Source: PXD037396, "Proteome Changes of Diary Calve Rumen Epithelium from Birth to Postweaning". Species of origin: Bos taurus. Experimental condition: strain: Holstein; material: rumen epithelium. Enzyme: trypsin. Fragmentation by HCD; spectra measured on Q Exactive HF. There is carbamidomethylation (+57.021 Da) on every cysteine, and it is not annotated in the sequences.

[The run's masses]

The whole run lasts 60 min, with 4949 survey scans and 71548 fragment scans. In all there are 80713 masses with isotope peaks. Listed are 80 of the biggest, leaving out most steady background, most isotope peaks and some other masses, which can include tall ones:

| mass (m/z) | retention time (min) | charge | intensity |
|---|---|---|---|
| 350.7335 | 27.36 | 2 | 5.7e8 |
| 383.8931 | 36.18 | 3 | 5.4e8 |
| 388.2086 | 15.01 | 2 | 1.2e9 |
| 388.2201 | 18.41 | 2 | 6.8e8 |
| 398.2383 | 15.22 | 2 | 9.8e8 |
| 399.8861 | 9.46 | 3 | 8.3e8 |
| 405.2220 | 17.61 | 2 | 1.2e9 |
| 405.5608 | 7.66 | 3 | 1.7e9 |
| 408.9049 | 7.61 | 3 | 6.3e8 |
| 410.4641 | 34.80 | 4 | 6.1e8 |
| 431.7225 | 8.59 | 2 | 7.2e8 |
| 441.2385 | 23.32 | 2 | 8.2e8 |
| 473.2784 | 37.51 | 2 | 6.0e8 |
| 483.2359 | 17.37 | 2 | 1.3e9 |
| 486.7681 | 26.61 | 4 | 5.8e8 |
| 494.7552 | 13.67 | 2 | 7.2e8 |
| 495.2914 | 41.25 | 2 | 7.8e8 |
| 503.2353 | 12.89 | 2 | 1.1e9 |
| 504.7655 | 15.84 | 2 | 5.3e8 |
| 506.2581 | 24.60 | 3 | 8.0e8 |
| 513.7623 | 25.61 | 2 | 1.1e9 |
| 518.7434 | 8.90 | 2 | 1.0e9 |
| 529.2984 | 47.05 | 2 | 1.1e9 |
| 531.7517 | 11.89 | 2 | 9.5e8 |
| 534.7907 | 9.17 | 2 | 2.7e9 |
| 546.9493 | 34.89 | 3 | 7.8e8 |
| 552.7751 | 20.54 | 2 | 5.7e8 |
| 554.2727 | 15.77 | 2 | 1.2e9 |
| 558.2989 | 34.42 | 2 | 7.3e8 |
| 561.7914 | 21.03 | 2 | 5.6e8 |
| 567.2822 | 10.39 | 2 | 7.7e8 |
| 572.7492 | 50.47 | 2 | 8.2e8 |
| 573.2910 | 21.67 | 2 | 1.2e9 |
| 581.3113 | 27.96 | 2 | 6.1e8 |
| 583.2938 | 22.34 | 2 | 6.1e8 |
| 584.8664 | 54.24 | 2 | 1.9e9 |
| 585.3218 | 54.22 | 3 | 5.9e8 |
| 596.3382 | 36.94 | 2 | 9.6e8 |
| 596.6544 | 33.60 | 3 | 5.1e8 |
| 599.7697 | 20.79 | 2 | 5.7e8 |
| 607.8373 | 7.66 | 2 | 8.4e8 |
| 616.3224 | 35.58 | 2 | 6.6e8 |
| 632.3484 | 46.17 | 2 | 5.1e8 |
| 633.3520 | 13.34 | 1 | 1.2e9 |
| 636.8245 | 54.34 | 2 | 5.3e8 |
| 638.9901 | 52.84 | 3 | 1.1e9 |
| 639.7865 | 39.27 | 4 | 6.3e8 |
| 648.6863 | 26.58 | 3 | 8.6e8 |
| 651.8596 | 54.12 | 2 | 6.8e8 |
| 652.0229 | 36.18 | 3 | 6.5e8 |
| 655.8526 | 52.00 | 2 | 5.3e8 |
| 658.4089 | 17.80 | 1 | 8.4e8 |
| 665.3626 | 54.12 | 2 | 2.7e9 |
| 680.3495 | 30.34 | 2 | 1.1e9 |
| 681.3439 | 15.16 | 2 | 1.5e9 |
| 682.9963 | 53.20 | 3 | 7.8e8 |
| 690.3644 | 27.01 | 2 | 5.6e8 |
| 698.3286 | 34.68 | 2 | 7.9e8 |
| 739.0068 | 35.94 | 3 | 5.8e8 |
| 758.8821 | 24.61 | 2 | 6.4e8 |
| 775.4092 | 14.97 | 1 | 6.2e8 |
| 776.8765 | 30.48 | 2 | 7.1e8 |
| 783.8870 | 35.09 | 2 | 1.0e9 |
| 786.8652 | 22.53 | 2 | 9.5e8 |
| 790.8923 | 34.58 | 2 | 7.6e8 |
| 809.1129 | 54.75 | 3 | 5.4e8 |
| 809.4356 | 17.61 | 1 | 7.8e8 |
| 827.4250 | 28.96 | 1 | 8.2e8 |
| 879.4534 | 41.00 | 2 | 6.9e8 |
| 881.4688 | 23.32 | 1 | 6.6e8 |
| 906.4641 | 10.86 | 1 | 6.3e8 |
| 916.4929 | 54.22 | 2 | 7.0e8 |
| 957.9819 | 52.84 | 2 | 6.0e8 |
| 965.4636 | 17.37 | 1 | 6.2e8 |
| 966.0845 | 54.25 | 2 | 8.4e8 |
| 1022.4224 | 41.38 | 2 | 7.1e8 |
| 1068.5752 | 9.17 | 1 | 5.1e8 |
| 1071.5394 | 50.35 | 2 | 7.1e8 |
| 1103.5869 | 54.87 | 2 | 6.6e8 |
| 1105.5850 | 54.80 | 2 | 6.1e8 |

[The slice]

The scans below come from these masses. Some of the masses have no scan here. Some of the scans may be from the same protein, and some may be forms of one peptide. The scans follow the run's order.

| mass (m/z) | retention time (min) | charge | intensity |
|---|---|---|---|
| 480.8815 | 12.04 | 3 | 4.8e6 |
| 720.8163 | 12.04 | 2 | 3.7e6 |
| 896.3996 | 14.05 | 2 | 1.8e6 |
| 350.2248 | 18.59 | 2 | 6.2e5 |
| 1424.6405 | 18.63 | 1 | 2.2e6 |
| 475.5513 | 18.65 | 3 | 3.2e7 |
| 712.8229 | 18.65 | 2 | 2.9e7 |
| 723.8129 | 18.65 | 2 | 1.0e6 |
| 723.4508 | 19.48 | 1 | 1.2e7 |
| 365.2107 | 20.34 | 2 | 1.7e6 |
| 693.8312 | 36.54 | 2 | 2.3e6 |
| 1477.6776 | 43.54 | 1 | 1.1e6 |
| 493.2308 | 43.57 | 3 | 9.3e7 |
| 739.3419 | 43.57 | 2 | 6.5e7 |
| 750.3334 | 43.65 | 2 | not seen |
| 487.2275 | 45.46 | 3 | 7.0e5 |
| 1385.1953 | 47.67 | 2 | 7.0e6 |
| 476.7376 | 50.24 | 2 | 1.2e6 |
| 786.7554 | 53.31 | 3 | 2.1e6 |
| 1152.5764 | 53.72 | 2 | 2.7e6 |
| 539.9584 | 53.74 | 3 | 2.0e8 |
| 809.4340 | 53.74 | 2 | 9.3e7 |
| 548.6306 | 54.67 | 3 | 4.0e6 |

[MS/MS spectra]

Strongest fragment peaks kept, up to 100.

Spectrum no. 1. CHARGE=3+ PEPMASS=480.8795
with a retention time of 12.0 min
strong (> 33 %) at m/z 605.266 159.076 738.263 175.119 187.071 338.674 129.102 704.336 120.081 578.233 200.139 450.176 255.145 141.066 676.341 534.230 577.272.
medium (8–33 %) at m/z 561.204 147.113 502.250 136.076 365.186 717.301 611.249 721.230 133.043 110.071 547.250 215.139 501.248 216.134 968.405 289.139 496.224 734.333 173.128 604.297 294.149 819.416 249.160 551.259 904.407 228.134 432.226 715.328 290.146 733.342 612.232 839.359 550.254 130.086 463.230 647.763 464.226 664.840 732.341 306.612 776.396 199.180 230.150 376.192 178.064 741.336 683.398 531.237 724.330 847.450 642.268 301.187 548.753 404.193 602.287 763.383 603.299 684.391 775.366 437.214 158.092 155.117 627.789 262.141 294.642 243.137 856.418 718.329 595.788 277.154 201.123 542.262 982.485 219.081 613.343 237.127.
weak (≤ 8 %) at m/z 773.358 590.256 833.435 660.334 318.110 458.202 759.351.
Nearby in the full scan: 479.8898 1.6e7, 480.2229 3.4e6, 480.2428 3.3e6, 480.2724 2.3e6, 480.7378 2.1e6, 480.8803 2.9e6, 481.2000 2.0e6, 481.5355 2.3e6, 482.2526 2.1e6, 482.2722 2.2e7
Identified fragments:
147.113 → y1 +K
294.149 → y2 +M[Oxidation]
365.186 → y3 +A
496.224 → y4 +M
611.249 → y5 +D
724.330 → y6 +I
839.359 → y7 +D
968.405 → y8 +E
548.753 → y9++ +K
627.789 → y11++ +AS
187.071 → b2 +GE
602.287 → b6
717.301 → b7 +D
647.763 → b12++
129.102 → y1-H2O
130.086 → y1-NH3
230.150 → y2-CH4SO
301.187 → y3-CH4SO
432.226 → y4-CH4SO
547.250 → y5-CH4SO
660.334 → y6-CH4SO
775.366 → y7-CH4SO
904.407 → y8-CH4SO
595.788 → y11-CH4SO++
159.076 → a2
Call: GEASKEDIDMAM[Oxidation]K
Est. probability: 0.99
Competing matches: none in contention

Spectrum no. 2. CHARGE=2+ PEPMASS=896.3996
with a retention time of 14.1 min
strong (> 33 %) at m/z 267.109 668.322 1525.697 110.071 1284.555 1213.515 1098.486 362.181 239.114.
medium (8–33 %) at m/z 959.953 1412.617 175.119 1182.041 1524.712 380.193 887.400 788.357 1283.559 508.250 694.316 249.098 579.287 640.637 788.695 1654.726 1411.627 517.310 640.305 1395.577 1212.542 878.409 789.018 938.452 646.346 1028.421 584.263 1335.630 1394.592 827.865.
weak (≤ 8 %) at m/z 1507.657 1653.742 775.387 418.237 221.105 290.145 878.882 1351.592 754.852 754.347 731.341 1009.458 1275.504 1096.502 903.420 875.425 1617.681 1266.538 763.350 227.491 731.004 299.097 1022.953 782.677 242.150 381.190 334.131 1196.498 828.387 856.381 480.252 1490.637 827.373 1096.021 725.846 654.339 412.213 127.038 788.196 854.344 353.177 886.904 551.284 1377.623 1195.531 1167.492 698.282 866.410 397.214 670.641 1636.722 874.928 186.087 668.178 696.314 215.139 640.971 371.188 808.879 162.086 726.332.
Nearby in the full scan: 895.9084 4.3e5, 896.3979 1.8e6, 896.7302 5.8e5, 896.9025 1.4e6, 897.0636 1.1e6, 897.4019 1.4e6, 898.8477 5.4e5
Identified fragments:
175.119 → y1 +R
290.145 → y2 +D
418.237 → y3 +K
517.310 → y4 +V
646.346 → y5 +E
775.387 → y6 +E
938.452 → y7 +Y
1098.486 → y8 +C
1213.515 → y9 +N[Deamidated]
1284.555 → y10 +A
1412.617 → y11 +Q
1525.697 → y12 +L
763.350 → y12++
1654.726 → y13 +E
827.865 → y13++
267.109 → b2 +HE
380.193 → b3 +L
508.250 → b4 +Q
579.287 → b5 +A
694.316 → b6 +N[Deamidated]
854.344 → b7 +C
1275.504 → b10 +YEE
1617.681 → b13 +VKD
1196.498 → y9-NH3
1266.538 → y10-H2O
1394.592 → y11-H2O
1395.577 → y11-NH3
698.282 → y11-NH3++
1507.657 → y12-H2O
754.347 → y12-H2O++
754.852 → y12-NH3++
1636.722 → y13-H2O
249.098 → b2-H2O
362.181 → b3-H2O
239.114 → a2
480.252 → a4
887.400 → precursor-H2O++
242.150 → internal LQ
110.071 → imm(H)
Call: HELQAN[Deamidated]CYEEVKDR
Est. probability: 0.99
Competing matches: none in contention

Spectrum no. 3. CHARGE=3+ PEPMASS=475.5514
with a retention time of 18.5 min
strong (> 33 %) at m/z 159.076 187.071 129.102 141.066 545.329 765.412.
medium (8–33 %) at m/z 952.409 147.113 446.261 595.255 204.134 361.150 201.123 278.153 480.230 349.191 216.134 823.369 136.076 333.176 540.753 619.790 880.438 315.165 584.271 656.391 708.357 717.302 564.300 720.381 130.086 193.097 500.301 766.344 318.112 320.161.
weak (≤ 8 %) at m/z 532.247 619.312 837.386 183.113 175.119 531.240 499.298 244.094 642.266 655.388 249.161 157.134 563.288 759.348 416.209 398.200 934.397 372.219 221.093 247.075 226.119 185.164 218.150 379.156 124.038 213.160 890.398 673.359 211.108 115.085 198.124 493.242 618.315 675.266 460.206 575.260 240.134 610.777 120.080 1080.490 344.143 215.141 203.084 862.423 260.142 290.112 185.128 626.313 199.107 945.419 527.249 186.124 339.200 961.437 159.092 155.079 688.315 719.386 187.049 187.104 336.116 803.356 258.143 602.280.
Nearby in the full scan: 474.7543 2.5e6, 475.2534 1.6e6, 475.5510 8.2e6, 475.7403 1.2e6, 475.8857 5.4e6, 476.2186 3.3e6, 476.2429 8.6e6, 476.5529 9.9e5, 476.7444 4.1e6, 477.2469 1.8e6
Compared with scan 1, this peptide measures about 15.98 Da lighter. Shared peaks include that scan's b2, b6, b7 and y1. Moved by the same mass, divided by the ion's charge: scan 1's y4 to 480.230, y5 to 595.255, y7 to 823.369, y8 to 952.409, y9++ to 540.753.
Identified fragments:
147.113 → y1 +K
278.153 → y2 +M
349.191 → y3 +A
480.230 → y4 +M
595.255 → y5 +D
823.369 → y7 +DI
952.409 → y8 +E
1080.490 → y9 +K
540.753 → y9++
584.271 → y10++ +S
619.790 → y11++ +A
187.071 → b2 +GE
602.280 → b6
717.302 → b7 +D
945.419 → b9 +ID
129.102 → y1-H2O
130.086 → y1-NH3
260.142 → y2-H2O
934.397 → y8-H2O
532.247 → y9-NH3++
575.260 → y10-H2O++
610.777 → y11-H2O++
159.076 → a2
318.112 → internal DMA
344.143 → internal DID
460.206 → internal SKED
Call: GEASKEDIDMAMK
Est. probability: 0.99
Competing matches: none in contention
Probable second peptide in the scan: ADGYVLEGK, charge 2, m/z 476.24; its peaks: y2 204.134, b3 244.094, y3 333.176, y4 446.261, y5 545.329, b6 619.312, y7 765.412, y8 880.438

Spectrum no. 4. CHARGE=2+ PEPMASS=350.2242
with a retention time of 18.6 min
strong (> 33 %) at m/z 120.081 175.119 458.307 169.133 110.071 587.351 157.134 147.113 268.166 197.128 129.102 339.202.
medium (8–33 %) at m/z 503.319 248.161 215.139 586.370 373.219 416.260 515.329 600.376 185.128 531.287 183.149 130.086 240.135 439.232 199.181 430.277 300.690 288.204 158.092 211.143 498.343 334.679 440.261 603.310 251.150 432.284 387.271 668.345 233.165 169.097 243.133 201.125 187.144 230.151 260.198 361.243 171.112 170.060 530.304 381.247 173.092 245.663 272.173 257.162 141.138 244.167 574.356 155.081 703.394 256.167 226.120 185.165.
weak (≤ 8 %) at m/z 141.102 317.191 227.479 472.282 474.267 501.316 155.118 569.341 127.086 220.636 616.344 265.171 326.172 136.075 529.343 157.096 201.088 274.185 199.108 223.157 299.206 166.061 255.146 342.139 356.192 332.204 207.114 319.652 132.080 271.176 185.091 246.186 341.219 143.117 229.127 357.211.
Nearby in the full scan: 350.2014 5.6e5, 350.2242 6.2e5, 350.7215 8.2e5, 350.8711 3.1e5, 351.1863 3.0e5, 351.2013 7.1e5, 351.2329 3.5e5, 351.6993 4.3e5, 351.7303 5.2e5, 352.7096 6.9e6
Identified fragments: -
Call: not identified

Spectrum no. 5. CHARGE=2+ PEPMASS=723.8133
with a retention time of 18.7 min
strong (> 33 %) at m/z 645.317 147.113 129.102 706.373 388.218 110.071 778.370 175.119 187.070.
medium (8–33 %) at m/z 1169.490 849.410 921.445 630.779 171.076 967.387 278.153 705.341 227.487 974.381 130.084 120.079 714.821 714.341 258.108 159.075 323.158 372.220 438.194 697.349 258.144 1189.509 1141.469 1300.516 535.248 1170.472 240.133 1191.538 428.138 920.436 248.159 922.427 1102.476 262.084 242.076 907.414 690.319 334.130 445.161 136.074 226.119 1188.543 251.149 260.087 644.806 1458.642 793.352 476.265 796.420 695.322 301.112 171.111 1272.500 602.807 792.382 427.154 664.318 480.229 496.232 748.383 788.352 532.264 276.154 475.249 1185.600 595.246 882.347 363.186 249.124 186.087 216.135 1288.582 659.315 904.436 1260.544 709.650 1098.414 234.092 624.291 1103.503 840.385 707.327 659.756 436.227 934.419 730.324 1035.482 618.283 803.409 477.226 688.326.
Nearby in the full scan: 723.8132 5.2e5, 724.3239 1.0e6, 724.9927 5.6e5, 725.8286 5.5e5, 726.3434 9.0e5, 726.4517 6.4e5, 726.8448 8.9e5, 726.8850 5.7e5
Compared with scan 3, the neutral mass is about 21.98 Da heavier. Recurring here: that scan's b2, y1, y2, y4 and y5. Moved by the same mass, divided by the ion's charge: that scan's b9 to 967.387, y8 to 974.381, y9 to 1102.476, y11++ to 630.779.
Identified fragments:
147.113 → y1 +K
278.153 → y2 +M
480.229 → y4 +MA
595.246 → y5 +D
974.381 → y8 +ED[Cation:Na]I
1102.476 → y9 +K
1189.509 → y10 +S
1260.544 → y11 +A
630.779 → y11++
187.070 → b2 +GE
258.108 → b3 +A
967.387 → b9
1098.414 → b10 +M
1169.490 → b11 +A
1300.516 → b12 +M
129.102 → y1-H2O
130.084 → y1-NH3
690.319 → y6-H2O
159.075 → a2
1141.469 → a11
714.821 → precursor-H2O++
Call: GEASKEDIDMAMK plus a sodium ion in place of a proton (+21.982 Da), site not determined
Est. probability: 0.90
Competing matches: none in contention

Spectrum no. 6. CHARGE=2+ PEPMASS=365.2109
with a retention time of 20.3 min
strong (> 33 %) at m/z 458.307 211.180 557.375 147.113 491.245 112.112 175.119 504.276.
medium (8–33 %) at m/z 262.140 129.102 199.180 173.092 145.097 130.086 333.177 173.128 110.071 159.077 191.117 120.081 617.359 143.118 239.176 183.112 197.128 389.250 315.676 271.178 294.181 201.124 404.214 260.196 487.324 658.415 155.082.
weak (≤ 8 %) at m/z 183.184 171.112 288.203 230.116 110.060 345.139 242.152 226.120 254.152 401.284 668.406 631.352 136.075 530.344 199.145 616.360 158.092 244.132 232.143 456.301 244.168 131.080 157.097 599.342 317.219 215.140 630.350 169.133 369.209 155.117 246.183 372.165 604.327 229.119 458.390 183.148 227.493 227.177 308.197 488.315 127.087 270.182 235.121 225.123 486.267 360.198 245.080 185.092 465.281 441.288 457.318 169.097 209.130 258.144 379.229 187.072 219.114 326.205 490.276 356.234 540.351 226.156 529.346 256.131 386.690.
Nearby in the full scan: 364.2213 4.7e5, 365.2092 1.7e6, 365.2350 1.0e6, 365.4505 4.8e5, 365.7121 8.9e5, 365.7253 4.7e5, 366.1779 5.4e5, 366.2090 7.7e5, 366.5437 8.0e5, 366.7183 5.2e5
Identified fragments:
147.113 → y1 +K
262.140 → y2 +D
333.177 → y3 +A
404.214 → y4 +A
491.245 → y5 +S
604.327 → y6 +L
239.176 → b2 +[Delta:H(2)C(2)]-VL
326.205 → b3 +S
129.102 → y1-H2O
130.086 → y1-NH3
244.132 → y2-H2O
308.197 → b3-H2O
379.229 → b4-H2O
211.180 → a2
230.116 → internal SAA
345.139 → internal SAAD
Call: [Delta:H(2)C(2)]-VLSAADK
Est. probability: 0.75
Competing matches: something unlisted 0.25

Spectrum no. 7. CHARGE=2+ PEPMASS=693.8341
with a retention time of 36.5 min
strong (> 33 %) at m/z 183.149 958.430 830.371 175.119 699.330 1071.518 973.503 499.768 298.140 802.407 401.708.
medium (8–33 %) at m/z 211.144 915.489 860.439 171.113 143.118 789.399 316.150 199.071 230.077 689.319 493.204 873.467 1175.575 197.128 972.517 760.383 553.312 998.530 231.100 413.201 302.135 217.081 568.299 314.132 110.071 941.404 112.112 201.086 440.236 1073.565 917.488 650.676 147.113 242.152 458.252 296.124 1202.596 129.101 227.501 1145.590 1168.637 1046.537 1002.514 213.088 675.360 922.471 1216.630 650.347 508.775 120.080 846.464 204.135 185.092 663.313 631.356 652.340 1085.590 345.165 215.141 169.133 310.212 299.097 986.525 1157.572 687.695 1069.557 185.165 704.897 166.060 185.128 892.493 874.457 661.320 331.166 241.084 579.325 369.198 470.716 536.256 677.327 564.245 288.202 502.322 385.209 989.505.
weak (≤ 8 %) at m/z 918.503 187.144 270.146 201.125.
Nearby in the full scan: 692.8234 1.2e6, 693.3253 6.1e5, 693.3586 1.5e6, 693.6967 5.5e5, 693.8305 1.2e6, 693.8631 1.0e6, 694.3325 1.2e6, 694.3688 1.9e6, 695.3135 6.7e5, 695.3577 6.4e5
Identified fragments:
175.119 → y1 +R
369.198 → y3 +GH
440.236 → y4 +A
568.299 → y5 +Q
699.330 → y6 +M
830.371 → y7 +M
958.430 → y8 +Q
1071.518 → y9 +L
536.256 → y9++
217.081 → b2 +ES
316.150 → b3 +V
941.404 → y8-NH3
199.071 → b2-H2O
298.140 → b3-H2O
110.071 → imm(H)
Call: ESVLQMMQAGHR
Est. probability: 0.99
Competing matches: none in contention

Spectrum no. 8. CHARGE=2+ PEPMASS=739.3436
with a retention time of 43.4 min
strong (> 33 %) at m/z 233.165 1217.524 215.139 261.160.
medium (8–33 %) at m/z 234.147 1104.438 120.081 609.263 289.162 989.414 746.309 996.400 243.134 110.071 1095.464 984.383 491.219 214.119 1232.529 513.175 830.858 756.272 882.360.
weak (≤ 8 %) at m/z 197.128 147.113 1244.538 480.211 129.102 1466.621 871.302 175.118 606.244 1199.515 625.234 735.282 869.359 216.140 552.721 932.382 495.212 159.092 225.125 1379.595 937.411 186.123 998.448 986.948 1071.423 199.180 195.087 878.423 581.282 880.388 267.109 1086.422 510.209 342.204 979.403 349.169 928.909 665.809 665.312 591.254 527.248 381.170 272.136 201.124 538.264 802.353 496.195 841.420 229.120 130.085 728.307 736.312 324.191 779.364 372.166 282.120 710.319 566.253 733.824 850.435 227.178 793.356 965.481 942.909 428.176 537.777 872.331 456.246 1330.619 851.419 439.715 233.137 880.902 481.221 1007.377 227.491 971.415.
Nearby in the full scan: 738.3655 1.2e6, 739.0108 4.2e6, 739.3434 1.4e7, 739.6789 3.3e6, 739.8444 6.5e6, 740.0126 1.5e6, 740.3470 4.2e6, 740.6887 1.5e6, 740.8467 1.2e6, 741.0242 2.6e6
Identified fragments:
147.113 → y1 +K
234.147 → y2 +S
349.169 → y3 +D
480.211 → y4 +M
609.263 → y5 +E
746.309 → y6 +H
932.382 → y7 +W
989.414 → y8 +G
495.212 → y8++
1104.438 → y9 +D
552.721 → y9++
1217.524 → y10 +L
1330.619 → y11 +I
665.809 → y11++
261.160 → b2 +FI
1244.538 → b10
129.102 → y1-H2O
130.085 → y1-NH3
591.254 → y5-H2O
728.307 → y6-H2O
971.415 → y8-H2O
1086.422 → y9-H2O
1199.515 → y10-H2O
851.419 → b7-H2O
233.165 → a2
267.109 → internal HE
342.204 → internal ILD
381.170 → internal GWH
496.195 → internal DGWH
510.209 → internal GWHE
513.175 → internal HEMD
110.071 → imm(H)
120.081 → imm(F)
159.092 → imm(W)
Call: FILDGWHEMDSK
Est. probability: 0.99
Competing matches: none in contention

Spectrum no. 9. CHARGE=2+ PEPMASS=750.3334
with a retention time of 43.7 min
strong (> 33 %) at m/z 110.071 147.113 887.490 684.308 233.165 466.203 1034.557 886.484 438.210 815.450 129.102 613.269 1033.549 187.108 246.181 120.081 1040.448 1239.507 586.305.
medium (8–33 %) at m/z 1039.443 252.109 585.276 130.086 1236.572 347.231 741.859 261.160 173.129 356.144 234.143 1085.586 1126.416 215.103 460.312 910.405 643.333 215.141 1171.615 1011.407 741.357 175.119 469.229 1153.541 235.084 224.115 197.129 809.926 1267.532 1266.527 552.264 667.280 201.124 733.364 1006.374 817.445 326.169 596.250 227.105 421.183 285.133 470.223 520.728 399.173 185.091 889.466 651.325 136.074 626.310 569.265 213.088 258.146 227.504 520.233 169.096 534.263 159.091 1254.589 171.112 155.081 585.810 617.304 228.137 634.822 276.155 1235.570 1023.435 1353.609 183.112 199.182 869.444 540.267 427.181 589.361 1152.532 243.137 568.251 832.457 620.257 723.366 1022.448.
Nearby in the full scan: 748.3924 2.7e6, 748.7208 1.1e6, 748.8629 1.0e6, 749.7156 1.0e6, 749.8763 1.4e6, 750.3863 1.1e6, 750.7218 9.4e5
Compared with scan 8, this peptide measures about 21.98 Da heavier. Shared peaks include scan 8's b2, y1 and y2. Moved by the same mass: scan 8's b10 to 1266.527, y8 to 1011.407, y9 to 1126.416, y10 to 1239.507.
Identified fragments:
147.113 → y1 +K
234.143 → y2 +S
1011.407 → y8
1126.416 → y9 +D
1239.507 → y10 +L
620.257 → y10++
261.160 → b2 +FI
869.444 → b7
1266.527 → b10 +E[Cation:Na]MD
129.102 → y1-H2O
130.086 → y1-NH3
233.165 → a2
110.071 → imm(H)
120.081 → imm(F)
159.091 → imm(W)
1267.532 → b10 isotope
Call: FILDGWHEMDSK + a sodium ion in place of a proton (+21.982 Da) (site open)
Est. probability: 0.60
Competing matches: something unlisted 0.40

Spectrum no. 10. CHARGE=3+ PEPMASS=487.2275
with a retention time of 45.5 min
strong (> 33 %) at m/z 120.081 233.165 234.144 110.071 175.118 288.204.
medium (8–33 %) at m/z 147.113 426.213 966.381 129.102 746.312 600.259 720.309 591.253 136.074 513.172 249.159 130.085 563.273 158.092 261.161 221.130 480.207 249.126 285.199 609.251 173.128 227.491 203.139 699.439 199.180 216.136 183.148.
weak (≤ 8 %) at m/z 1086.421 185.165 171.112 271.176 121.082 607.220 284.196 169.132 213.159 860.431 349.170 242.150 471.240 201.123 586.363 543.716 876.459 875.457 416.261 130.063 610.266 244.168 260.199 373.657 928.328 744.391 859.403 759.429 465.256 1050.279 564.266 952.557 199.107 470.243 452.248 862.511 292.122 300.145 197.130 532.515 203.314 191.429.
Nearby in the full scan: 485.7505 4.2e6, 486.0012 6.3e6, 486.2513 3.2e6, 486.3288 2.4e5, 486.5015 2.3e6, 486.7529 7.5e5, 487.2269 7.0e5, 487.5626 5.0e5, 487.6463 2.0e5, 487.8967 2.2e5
Compared with scan 8, the neutral mass is about 18.01 Da lighter. Recurring here: scan 8's b2, y1, y2, y3, y4, y5 and y6. Moved by the same mass, divided by the ion's charge: that scan's y9 to 1086.421, y9++ to 543.716.
Identified fragments:
147.113 → y1 +K
234.144 → y2 +S
349.170 → y3 +D
480.207 → y4 +M
609.251 → y5 +E
746.312 → y6 +H
373.657 → y6++
1086.421 → y9 +D[Dehydrated]GW
543.716 → y9++
600.259 → y10++ +L
261.161 → b2 +FI
426.213 → b7++
129.102 → y1-H2O
130.085 → y1-NH3
216.136 → y2-H2O
591.253 → y5-H2O
233.165 → a2
513.172 → internal HEMD
110.071 → imm(H)
120.081 → imm(F)
121.082 → imm(F) isotope
Call: FILD[Dehydrated]GWHEMDSK
Est. probability: 0.85
Competing matches: something unlisted 0.15

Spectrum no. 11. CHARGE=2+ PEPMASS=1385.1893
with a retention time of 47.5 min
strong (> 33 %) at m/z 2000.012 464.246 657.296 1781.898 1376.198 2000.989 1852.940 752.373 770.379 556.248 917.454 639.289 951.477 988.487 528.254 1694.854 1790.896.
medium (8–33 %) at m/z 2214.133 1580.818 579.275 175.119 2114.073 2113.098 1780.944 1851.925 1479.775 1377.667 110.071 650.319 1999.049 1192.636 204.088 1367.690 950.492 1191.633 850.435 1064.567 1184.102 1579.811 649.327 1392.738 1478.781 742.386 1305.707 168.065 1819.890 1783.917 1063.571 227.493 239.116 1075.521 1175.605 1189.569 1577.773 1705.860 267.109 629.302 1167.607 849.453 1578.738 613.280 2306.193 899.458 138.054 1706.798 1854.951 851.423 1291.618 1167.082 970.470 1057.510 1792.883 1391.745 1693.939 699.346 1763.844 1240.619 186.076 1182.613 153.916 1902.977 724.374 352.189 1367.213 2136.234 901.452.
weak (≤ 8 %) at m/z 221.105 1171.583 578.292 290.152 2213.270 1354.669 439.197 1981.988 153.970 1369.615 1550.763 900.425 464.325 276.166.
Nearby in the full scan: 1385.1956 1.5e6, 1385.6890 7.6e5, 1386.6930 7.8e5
Identified fragments:
175.119 → y1 +R
276.166 → y2 +T
464.246 → y4 +ST
579.275 → y5 +N[Deamidated]
650.319 → y6 +A
850.435 → y8 +SL
951.477 → y9 +T
1064.567 → y10 +I
1192.636 → y11 +Q
1305.707 → y12 +L
1392.738 → y13 +S
1479.775 → y14 +S
1580.818 → y15 +T
1694.854 → y16 +N
1781.898 → y17 +S
1852.940 → y18 +A
2000.012 → y19 +F
2113.098 → y20 +I
2214.133 → y21 +T
1240.619 → y23++ +EH
290.152 → b3 +FAA
556.248 → b5 +EH
657.296 → b6 +T
770.379 → b7 +I
917.454 → b8 +F
988.487 → b9 +A
1075.521 → b10 +S
1189.569 → b11 +N
1377.667 → b13 +TS
1577.773 → b15 +SL
1175.605 → y11-NH3
1763.844 → y17-H2O
1981.988 → y19-H2O
1167.082 → y22-H2O++
639.289 → b6-H2O
752.373 → b7-H2O
899.458 → b8-H2O
970.470 → b9-H2O
1057.510 → b10-H2O
901.452 → b17-NH3++
629.302 → a6
742.386 → a7
1376.198 → precursor-H2O++
221.105 → internal HT-H2O
239.116 → internal HT
267.109 → internal EH
439.197 → internal AEHT
110.071 → imm(H)
Call: FAAEHTIFASNTSSLQITSLAN[Deamidated]STTR
Est. probability: 0.90
Competing matches: FAAEHTIFASNTSSLQ[Deamidated]ITSLANSTTR 0.10

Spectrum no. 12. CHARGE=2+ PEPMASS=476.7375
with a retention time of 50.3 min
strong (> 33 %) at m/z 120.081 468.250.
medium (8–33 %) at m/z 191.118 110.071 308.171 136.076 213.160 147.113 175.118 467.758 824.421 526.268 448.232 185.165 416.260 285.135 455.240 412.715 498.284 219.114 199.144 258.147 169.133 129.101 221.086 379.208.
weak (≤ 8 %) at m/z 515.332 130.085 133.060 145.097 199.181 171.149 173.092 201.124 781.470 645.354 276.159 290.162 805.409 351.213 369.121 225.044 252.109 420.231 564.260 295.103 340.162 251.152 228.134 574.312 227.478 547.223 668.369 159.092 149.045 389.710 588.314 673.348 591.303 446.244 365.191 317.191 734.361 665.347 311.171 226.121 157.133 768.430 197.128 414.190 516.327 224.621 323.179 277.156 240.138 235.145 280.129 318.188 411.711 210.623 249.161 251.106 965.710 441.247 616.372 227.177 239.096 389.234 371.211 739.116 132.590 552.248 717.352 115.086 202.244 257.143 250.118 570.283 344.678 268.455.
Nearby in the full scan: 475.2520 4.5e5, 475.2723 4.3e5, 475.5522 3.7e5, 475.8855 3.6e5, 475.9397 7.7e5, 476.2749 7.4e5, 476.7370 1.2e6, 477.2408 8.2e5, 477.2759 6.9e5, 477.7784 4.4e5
Identified fragments:
133.060 → y1 +N
280.129 → y2 +F
564.260 → y4 +HF
734.361 → y6 +GL
805.409 → y7 +A
219.114 → b2 +FA
526.268 → b5 +GLH
673.348 → b6 +F
547.223 → y4-NH3
371.211 → b4-H2O
191.118 → a2
498.284 → a5
645.354 → a6
308.171 → internal GLH
379.208 → internal AGLH
455.240 → internal GLHF
110.071 → imm(H)
120.081 → imm(F)
Call: FAGLHFFN
Est. probability: 0.60
Competing matches: something unlisted 0.40

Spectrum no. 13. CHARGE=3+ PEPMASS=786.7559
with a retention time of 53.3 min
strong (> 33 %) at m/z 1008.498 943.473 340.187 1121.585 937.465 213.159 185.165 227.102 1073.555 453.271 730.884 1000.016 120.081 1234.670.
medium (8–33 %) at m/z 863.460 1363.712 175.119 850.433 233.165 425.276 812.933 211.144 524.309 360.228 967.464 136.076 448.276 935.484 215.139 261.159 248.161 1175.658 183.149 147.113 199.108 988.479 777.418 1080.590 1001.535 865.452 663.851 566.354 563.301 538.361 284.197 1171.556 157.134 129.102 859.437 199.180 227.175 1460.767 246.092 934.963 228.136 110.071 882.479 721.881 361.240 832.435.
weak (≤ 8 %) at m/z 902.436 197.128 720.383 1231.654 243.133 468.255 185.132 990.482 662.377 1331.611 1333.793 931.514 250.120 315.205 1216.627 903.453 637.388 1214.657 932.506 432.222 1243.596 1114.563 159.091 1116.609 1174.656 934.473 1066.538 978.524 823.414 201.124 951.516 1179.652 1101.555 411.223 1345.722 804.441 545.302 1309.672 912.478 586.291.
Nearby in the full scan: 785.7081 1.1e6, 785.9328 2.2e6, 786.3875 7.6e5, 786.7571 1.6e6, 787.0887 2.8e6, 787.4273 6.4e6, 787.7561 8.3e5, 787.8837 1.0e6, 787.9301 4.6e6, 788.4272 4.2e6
Identified fragments:
175.119 → y1 +R
882.479 → y7
663.851 → y11++
777.418 → y13++ +NI
812.933 → y14++ +A
863.460 → y15++ +T
943.473 → y16++ +C
1000.016 → y17++ +I
1073.555 → y18++ +F
213.159 → b2 +VL
360.228 → b3 +F
865.452 → y7-NH3
1309.672 → y11-NH3
934.473 → y16-H2O++
934.963 → y16-NH3++
1121.585 → y19-NH3++
902.436 → b8-NH3
185.165 → a2
120.081 → imm(F)
Call: VLFICTANITETIPEPLRDR
Est. probability: 0.99
Competing matches: none in contention
Probable second peptide in the scan: IPELLASGMVDSLTK, charge 2, m/z 787.43; its peaks: y1 147.113, b2 211.144, y2 248.161, b3 340.187, y4 448.276, b4 453.271, y5 563.301, b5 566.354, b6 637.388, y8 850.433, y9 937.465, y10 1008.498, y12 1234.670, y13 1363.712, y14 1460.767

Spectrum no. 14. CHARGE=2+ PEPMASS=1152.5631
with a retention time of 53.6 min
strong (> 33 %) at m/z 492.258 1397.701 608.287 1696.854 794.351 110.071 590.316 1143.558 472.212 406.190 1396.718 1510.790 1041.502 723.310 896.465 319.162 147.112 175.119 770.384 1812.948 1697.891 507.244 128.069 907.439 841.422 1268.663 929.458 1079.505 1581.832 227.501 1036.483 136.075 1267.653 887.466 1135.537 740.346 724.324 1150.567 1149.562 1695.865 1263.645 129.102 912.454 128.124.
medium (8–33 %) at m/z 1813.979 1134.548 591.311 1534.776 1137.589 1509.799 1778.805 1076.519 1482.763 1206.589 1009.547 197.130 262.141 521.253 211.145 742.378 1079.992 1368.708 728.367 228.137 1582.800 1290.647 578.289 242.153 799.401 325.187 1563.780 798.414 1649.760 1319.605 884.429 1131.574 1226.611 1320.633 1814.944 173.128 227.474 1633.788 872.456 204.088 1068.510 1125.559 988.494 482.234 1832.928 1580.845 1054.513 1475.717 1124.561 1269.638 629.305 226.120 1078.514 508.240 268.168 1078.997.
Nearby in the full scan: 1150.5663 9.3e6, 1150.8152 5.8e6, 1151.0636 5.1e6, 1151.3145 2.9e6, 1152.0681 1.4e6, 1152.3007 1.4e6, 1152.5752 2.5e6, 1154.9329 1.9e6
Identified fragments:
147.112 → y1 +K
262.141 → y2 +D
319.162 → y3 +G
406.190 → y4 +S
507.244 → y5 +T
608.287 → y6 +T
723.310 → y7 +D
794.351 → y8 +A
907.439 → y9 +I
1036.483 → y10 +E
1149.562 → y11 +L
472.212 → b4
770.384 → b7 +AQV
841.422 → b8 +A
912.454 → b9 +A
1041.502 → b10 +E
1267.653 → b12 +IL
1396.718 → b13 +E
1509.799 → b14 +I
1580.845 → b15 +A
1695.865 → b16 +D
129.102 → y1-H2O
1131.574 → y11-H2O
1563.780 → b15-NH3
1368.708 → a13
1143.558 → precursor-NH3++
242.153 → internal VAA
1150.567 → y11 isotope
1268.663 → b12 isotope
1510.790 → b14 isotope
1696.854 → b16 isotope
Call: AREDAQVAAEILEIADTTSGDK isolated at M+1
Est. probability: 0.40
Competing matches: something unlisted 0.60

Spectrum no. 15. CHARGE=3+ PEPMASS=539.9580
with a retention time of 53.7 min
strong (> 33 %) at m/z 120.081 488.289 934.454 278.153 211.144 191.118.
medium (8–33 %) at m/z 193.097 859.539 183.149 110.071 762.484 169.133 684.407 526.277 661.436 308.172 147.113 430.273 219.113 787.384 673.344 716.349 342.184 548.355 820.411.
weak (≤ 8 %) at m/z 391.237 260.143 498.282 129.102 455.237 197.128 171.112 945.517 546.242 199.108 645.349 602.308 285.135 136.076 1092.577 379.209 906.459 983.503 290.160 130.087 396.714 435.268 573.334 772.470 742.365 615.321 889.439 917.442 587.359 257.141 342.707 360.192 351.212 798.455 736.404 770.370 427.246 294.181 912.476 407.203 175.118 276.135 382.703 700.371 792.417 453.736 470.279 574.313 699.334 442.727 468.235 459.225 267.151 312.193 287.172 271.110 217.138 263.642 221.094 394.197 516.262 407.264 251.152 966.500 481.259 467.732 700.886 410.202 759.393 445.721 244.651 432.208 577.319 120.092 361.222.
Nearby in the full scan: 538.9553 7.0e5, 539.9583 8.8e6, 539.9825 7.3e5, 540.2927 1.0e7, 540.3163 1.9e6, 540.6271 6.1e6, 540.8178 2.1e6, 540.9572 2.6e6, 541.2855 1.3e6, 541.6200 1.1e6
Identified fragments:
147.113 → y1 +K
278.153 → y2 +M
391.237 → y3 +L
488.289 → y4 +P
244.651 → y4++
587.359 → y5 +V
294.181 → y5++
684.407 → y6 +P
342.707 → y6++
798.455 → y7 +N
945.517 → y8 +F
1092.577 → y9 +F
615.321 → y10++ +H
700.371 → y12++ +GL
219.113 → b2 +FA
276.135 → b3 +G
526.277 → b5 +LH
263.642 → b5++
673.344 → b6 +F
820.411 → b7 +F
934.454 → b8 +N
467.732 → b8++
516.262 → b9++ +P
129.102 → y1-H2O
130.087 → y1-NH3
260.143 → y2-H2O
470.279 → y4-H2O
459.225 → b8-NH3++
191.118 → a2
498.282 → a5
645.349 → a6
792.417 → a7
906.459 → a8
169.133 → internal PV-CO
171.112 → internal GL
183.149 → internal PL-CO
197.128 → internal PV
211.144 → internal PL
251.152 → internal LH
257.141 → internal HF-CO
285.135 → internal HF
308.172 → internal GLH
342.184 → internal PLM
379.209 → internal AGLH
407.264 → internal PVPL
455.237 → internal GLHF
546.242 → internal HFFN
110.071 → imm(H)
120.081 → imm(F)
468.235 → b8++ isotope
Call: FAGLHFFNPVPLMK
Est. probability: 0.99
Competing matches: none in contention

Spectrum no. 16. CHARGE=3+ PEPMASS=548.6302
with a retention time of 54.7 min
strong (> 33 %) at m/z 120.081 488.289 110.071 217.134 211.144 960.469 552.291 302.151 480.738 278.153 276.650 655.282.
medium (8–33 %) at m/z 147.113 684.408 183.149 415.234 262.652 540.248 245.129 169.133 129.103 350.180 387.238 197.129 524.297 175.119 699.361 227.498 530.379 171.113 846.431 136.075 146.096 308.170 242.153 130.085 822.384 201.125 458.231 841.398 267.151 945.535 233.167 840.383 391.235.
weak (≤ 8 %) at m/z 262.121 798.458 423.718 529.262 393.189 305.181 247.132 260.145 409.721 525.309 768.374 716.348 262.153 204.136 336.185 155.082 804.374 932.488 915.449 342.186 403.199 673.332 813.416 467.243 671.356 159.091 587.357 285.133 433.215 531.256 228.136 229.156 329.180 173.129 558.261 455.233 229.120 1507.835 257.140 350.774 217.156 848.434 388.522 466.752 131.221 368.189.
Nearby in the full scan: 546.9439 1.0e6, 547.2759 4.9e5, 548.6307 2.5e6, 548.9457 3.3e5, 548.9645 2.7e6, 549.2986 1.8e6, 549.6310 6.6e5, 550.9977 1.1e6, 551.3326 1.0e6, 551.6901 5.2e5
Relative to scan 15, this peptide measures about 26.02 Da heavier. The peaks in common include scan 15's y1, y2, y3, y4, y5, y6 and y7. Moved by the same mass, divided by the ion's charge: that scan's b2 to 245.129, b3 to 302.151, b5 to 552.291, b5++ to 276.650, b6 to 699.361.
Identified fragments:
147.113 → y1 +K
278.153 → y2 +M
391.235 → y3 +L
488.289 → y4 +P
587.357 → y5 +V
684.408 → y6 +P
798.458 → y7 +N
245.129 → b2 +[Delta:H(2)C(2)]-FA
302.151 → b3 +G
415.234 → b4 +L
552.291 → b5 +H
276.650 → b5++
699.361 → b6 +F
350.180 → b6++
846.431 → b7 +F
423.718 → b7++
960.469 → b8 +N
480.738 → b8++
529.262 → b9++ +P
129.103 → y1-H2O
130.085 → y1-NH3
146.096 → a1
217.134 → a2
387.238 → a4
524.297 → a5
169.133 → internal PV-CO
171.113 → internal GL
183.149 → internal PL-CO
197.129 → internal PV
211.144 → internal PL
257.140 → internal HF-CO
285.133 → internal HF
308.170 → internal GLH
342.186 → internal PLM
110.071 → imm(H)
120.081 → imm(F)
Call: [Delta:H(2)C(2)]-FAGLHFFNPVPLMK
Est. probability: 0.85
Competing matches: something unlisted 0.15

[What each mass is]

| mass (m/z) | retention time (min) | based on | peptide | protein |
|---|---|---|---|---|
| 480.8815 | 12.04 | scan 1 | GEASKEDIDMAM[Oxidation]K | HADH |
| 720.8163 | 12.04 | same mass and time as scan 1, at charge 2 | GEASKEDIDMAM[Oxidation]K | HADH |
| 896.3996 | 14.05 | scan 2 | HELQAN[Deamidated]CYEEVKDR | CFL1 |
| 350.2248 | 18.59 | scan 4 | no label | - |
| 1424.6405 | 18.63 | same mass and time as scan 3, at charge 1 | GEASKEDIDMAMK | HADH |
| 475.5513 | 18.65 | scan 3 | GEASKEDIDMAMK | HADH |
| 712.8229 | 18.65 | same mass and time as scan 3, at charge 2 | GEASKEDIDMAMK | HADH |
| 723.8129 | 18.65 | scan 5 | GEASKEDIDMAMK, carrying a sodium ion in place of a proton (+21.982 Da) at an undetermined site | HADH |
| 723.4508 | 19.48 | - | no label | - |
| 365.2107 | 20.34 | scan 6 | [Delta:H(2)C(2)]-VLSAADK (uncertain) | HBA (or a close relative), if the peptide is right |
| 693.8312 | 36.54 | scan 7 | ESVLQMMQAGHR | LONP1 |
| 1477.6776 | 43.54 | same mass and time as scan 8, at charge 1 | FILDGWHEMDSK | HADH |
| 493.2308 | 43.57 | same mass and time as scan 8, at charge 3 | FILDGWHEMDSK | HADH |
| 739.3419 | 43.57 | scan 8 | FILDGWHEMDSK | HADH |
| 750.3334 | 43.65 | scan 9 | FILDGWHEMDSK with a sodium ion in place of a proton (+21.982 Da) (unlocalised) (uncertain) | HADH, if the peptide is right |
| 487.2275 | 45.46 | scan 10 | FILD[Dehydrated]GWHEMDSK | HADH |
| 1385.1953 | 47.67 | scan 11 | FAAEHTIFASNTSSLQITSLAN[Deamidated]STTR (site uncertain) | HADH |
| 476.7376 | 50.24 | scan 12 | FAGLHFFN (uncertain) | HADH, if the peptide is right |
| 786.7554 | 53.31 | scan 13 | VLFICTANITETIPEPLRDR | LONP1 |
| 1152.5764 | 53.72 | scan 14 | AREDAQVAAEILEIADTTSGDK isolated at M+1 (only a guess) | ANXA6, if the peptide is right |
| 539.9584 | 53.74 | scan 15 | FAGLHFFNPVPLMK | HADH |
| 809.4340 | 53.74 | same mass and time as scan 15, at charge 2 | FAGLHFFNPVPLMK | HADH |
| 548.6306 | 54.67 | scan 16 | [Delta:H(2)C(2)]-FAGLHFFNPVPLMK | HADH |

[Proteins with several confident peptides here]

- Scans 1, 3, 5, 8, 10, 11, 15 and 16: 4 peptides of Hydroxyacyl-coenzyme A dehydrogenase, mitochondrial (HADH, F1N338). These scans cover residues 137-162, 166-179, 237-249 and 272-283 of its 314 residues. Scans 9 and 12 may belong here too.
- Scans 7 and 13: 2 peptides of Lon protease homolog, mitochondrial (LONP1, Q59HJ6). These scans cover residues 313-324 and 634-653 of its 961 residues.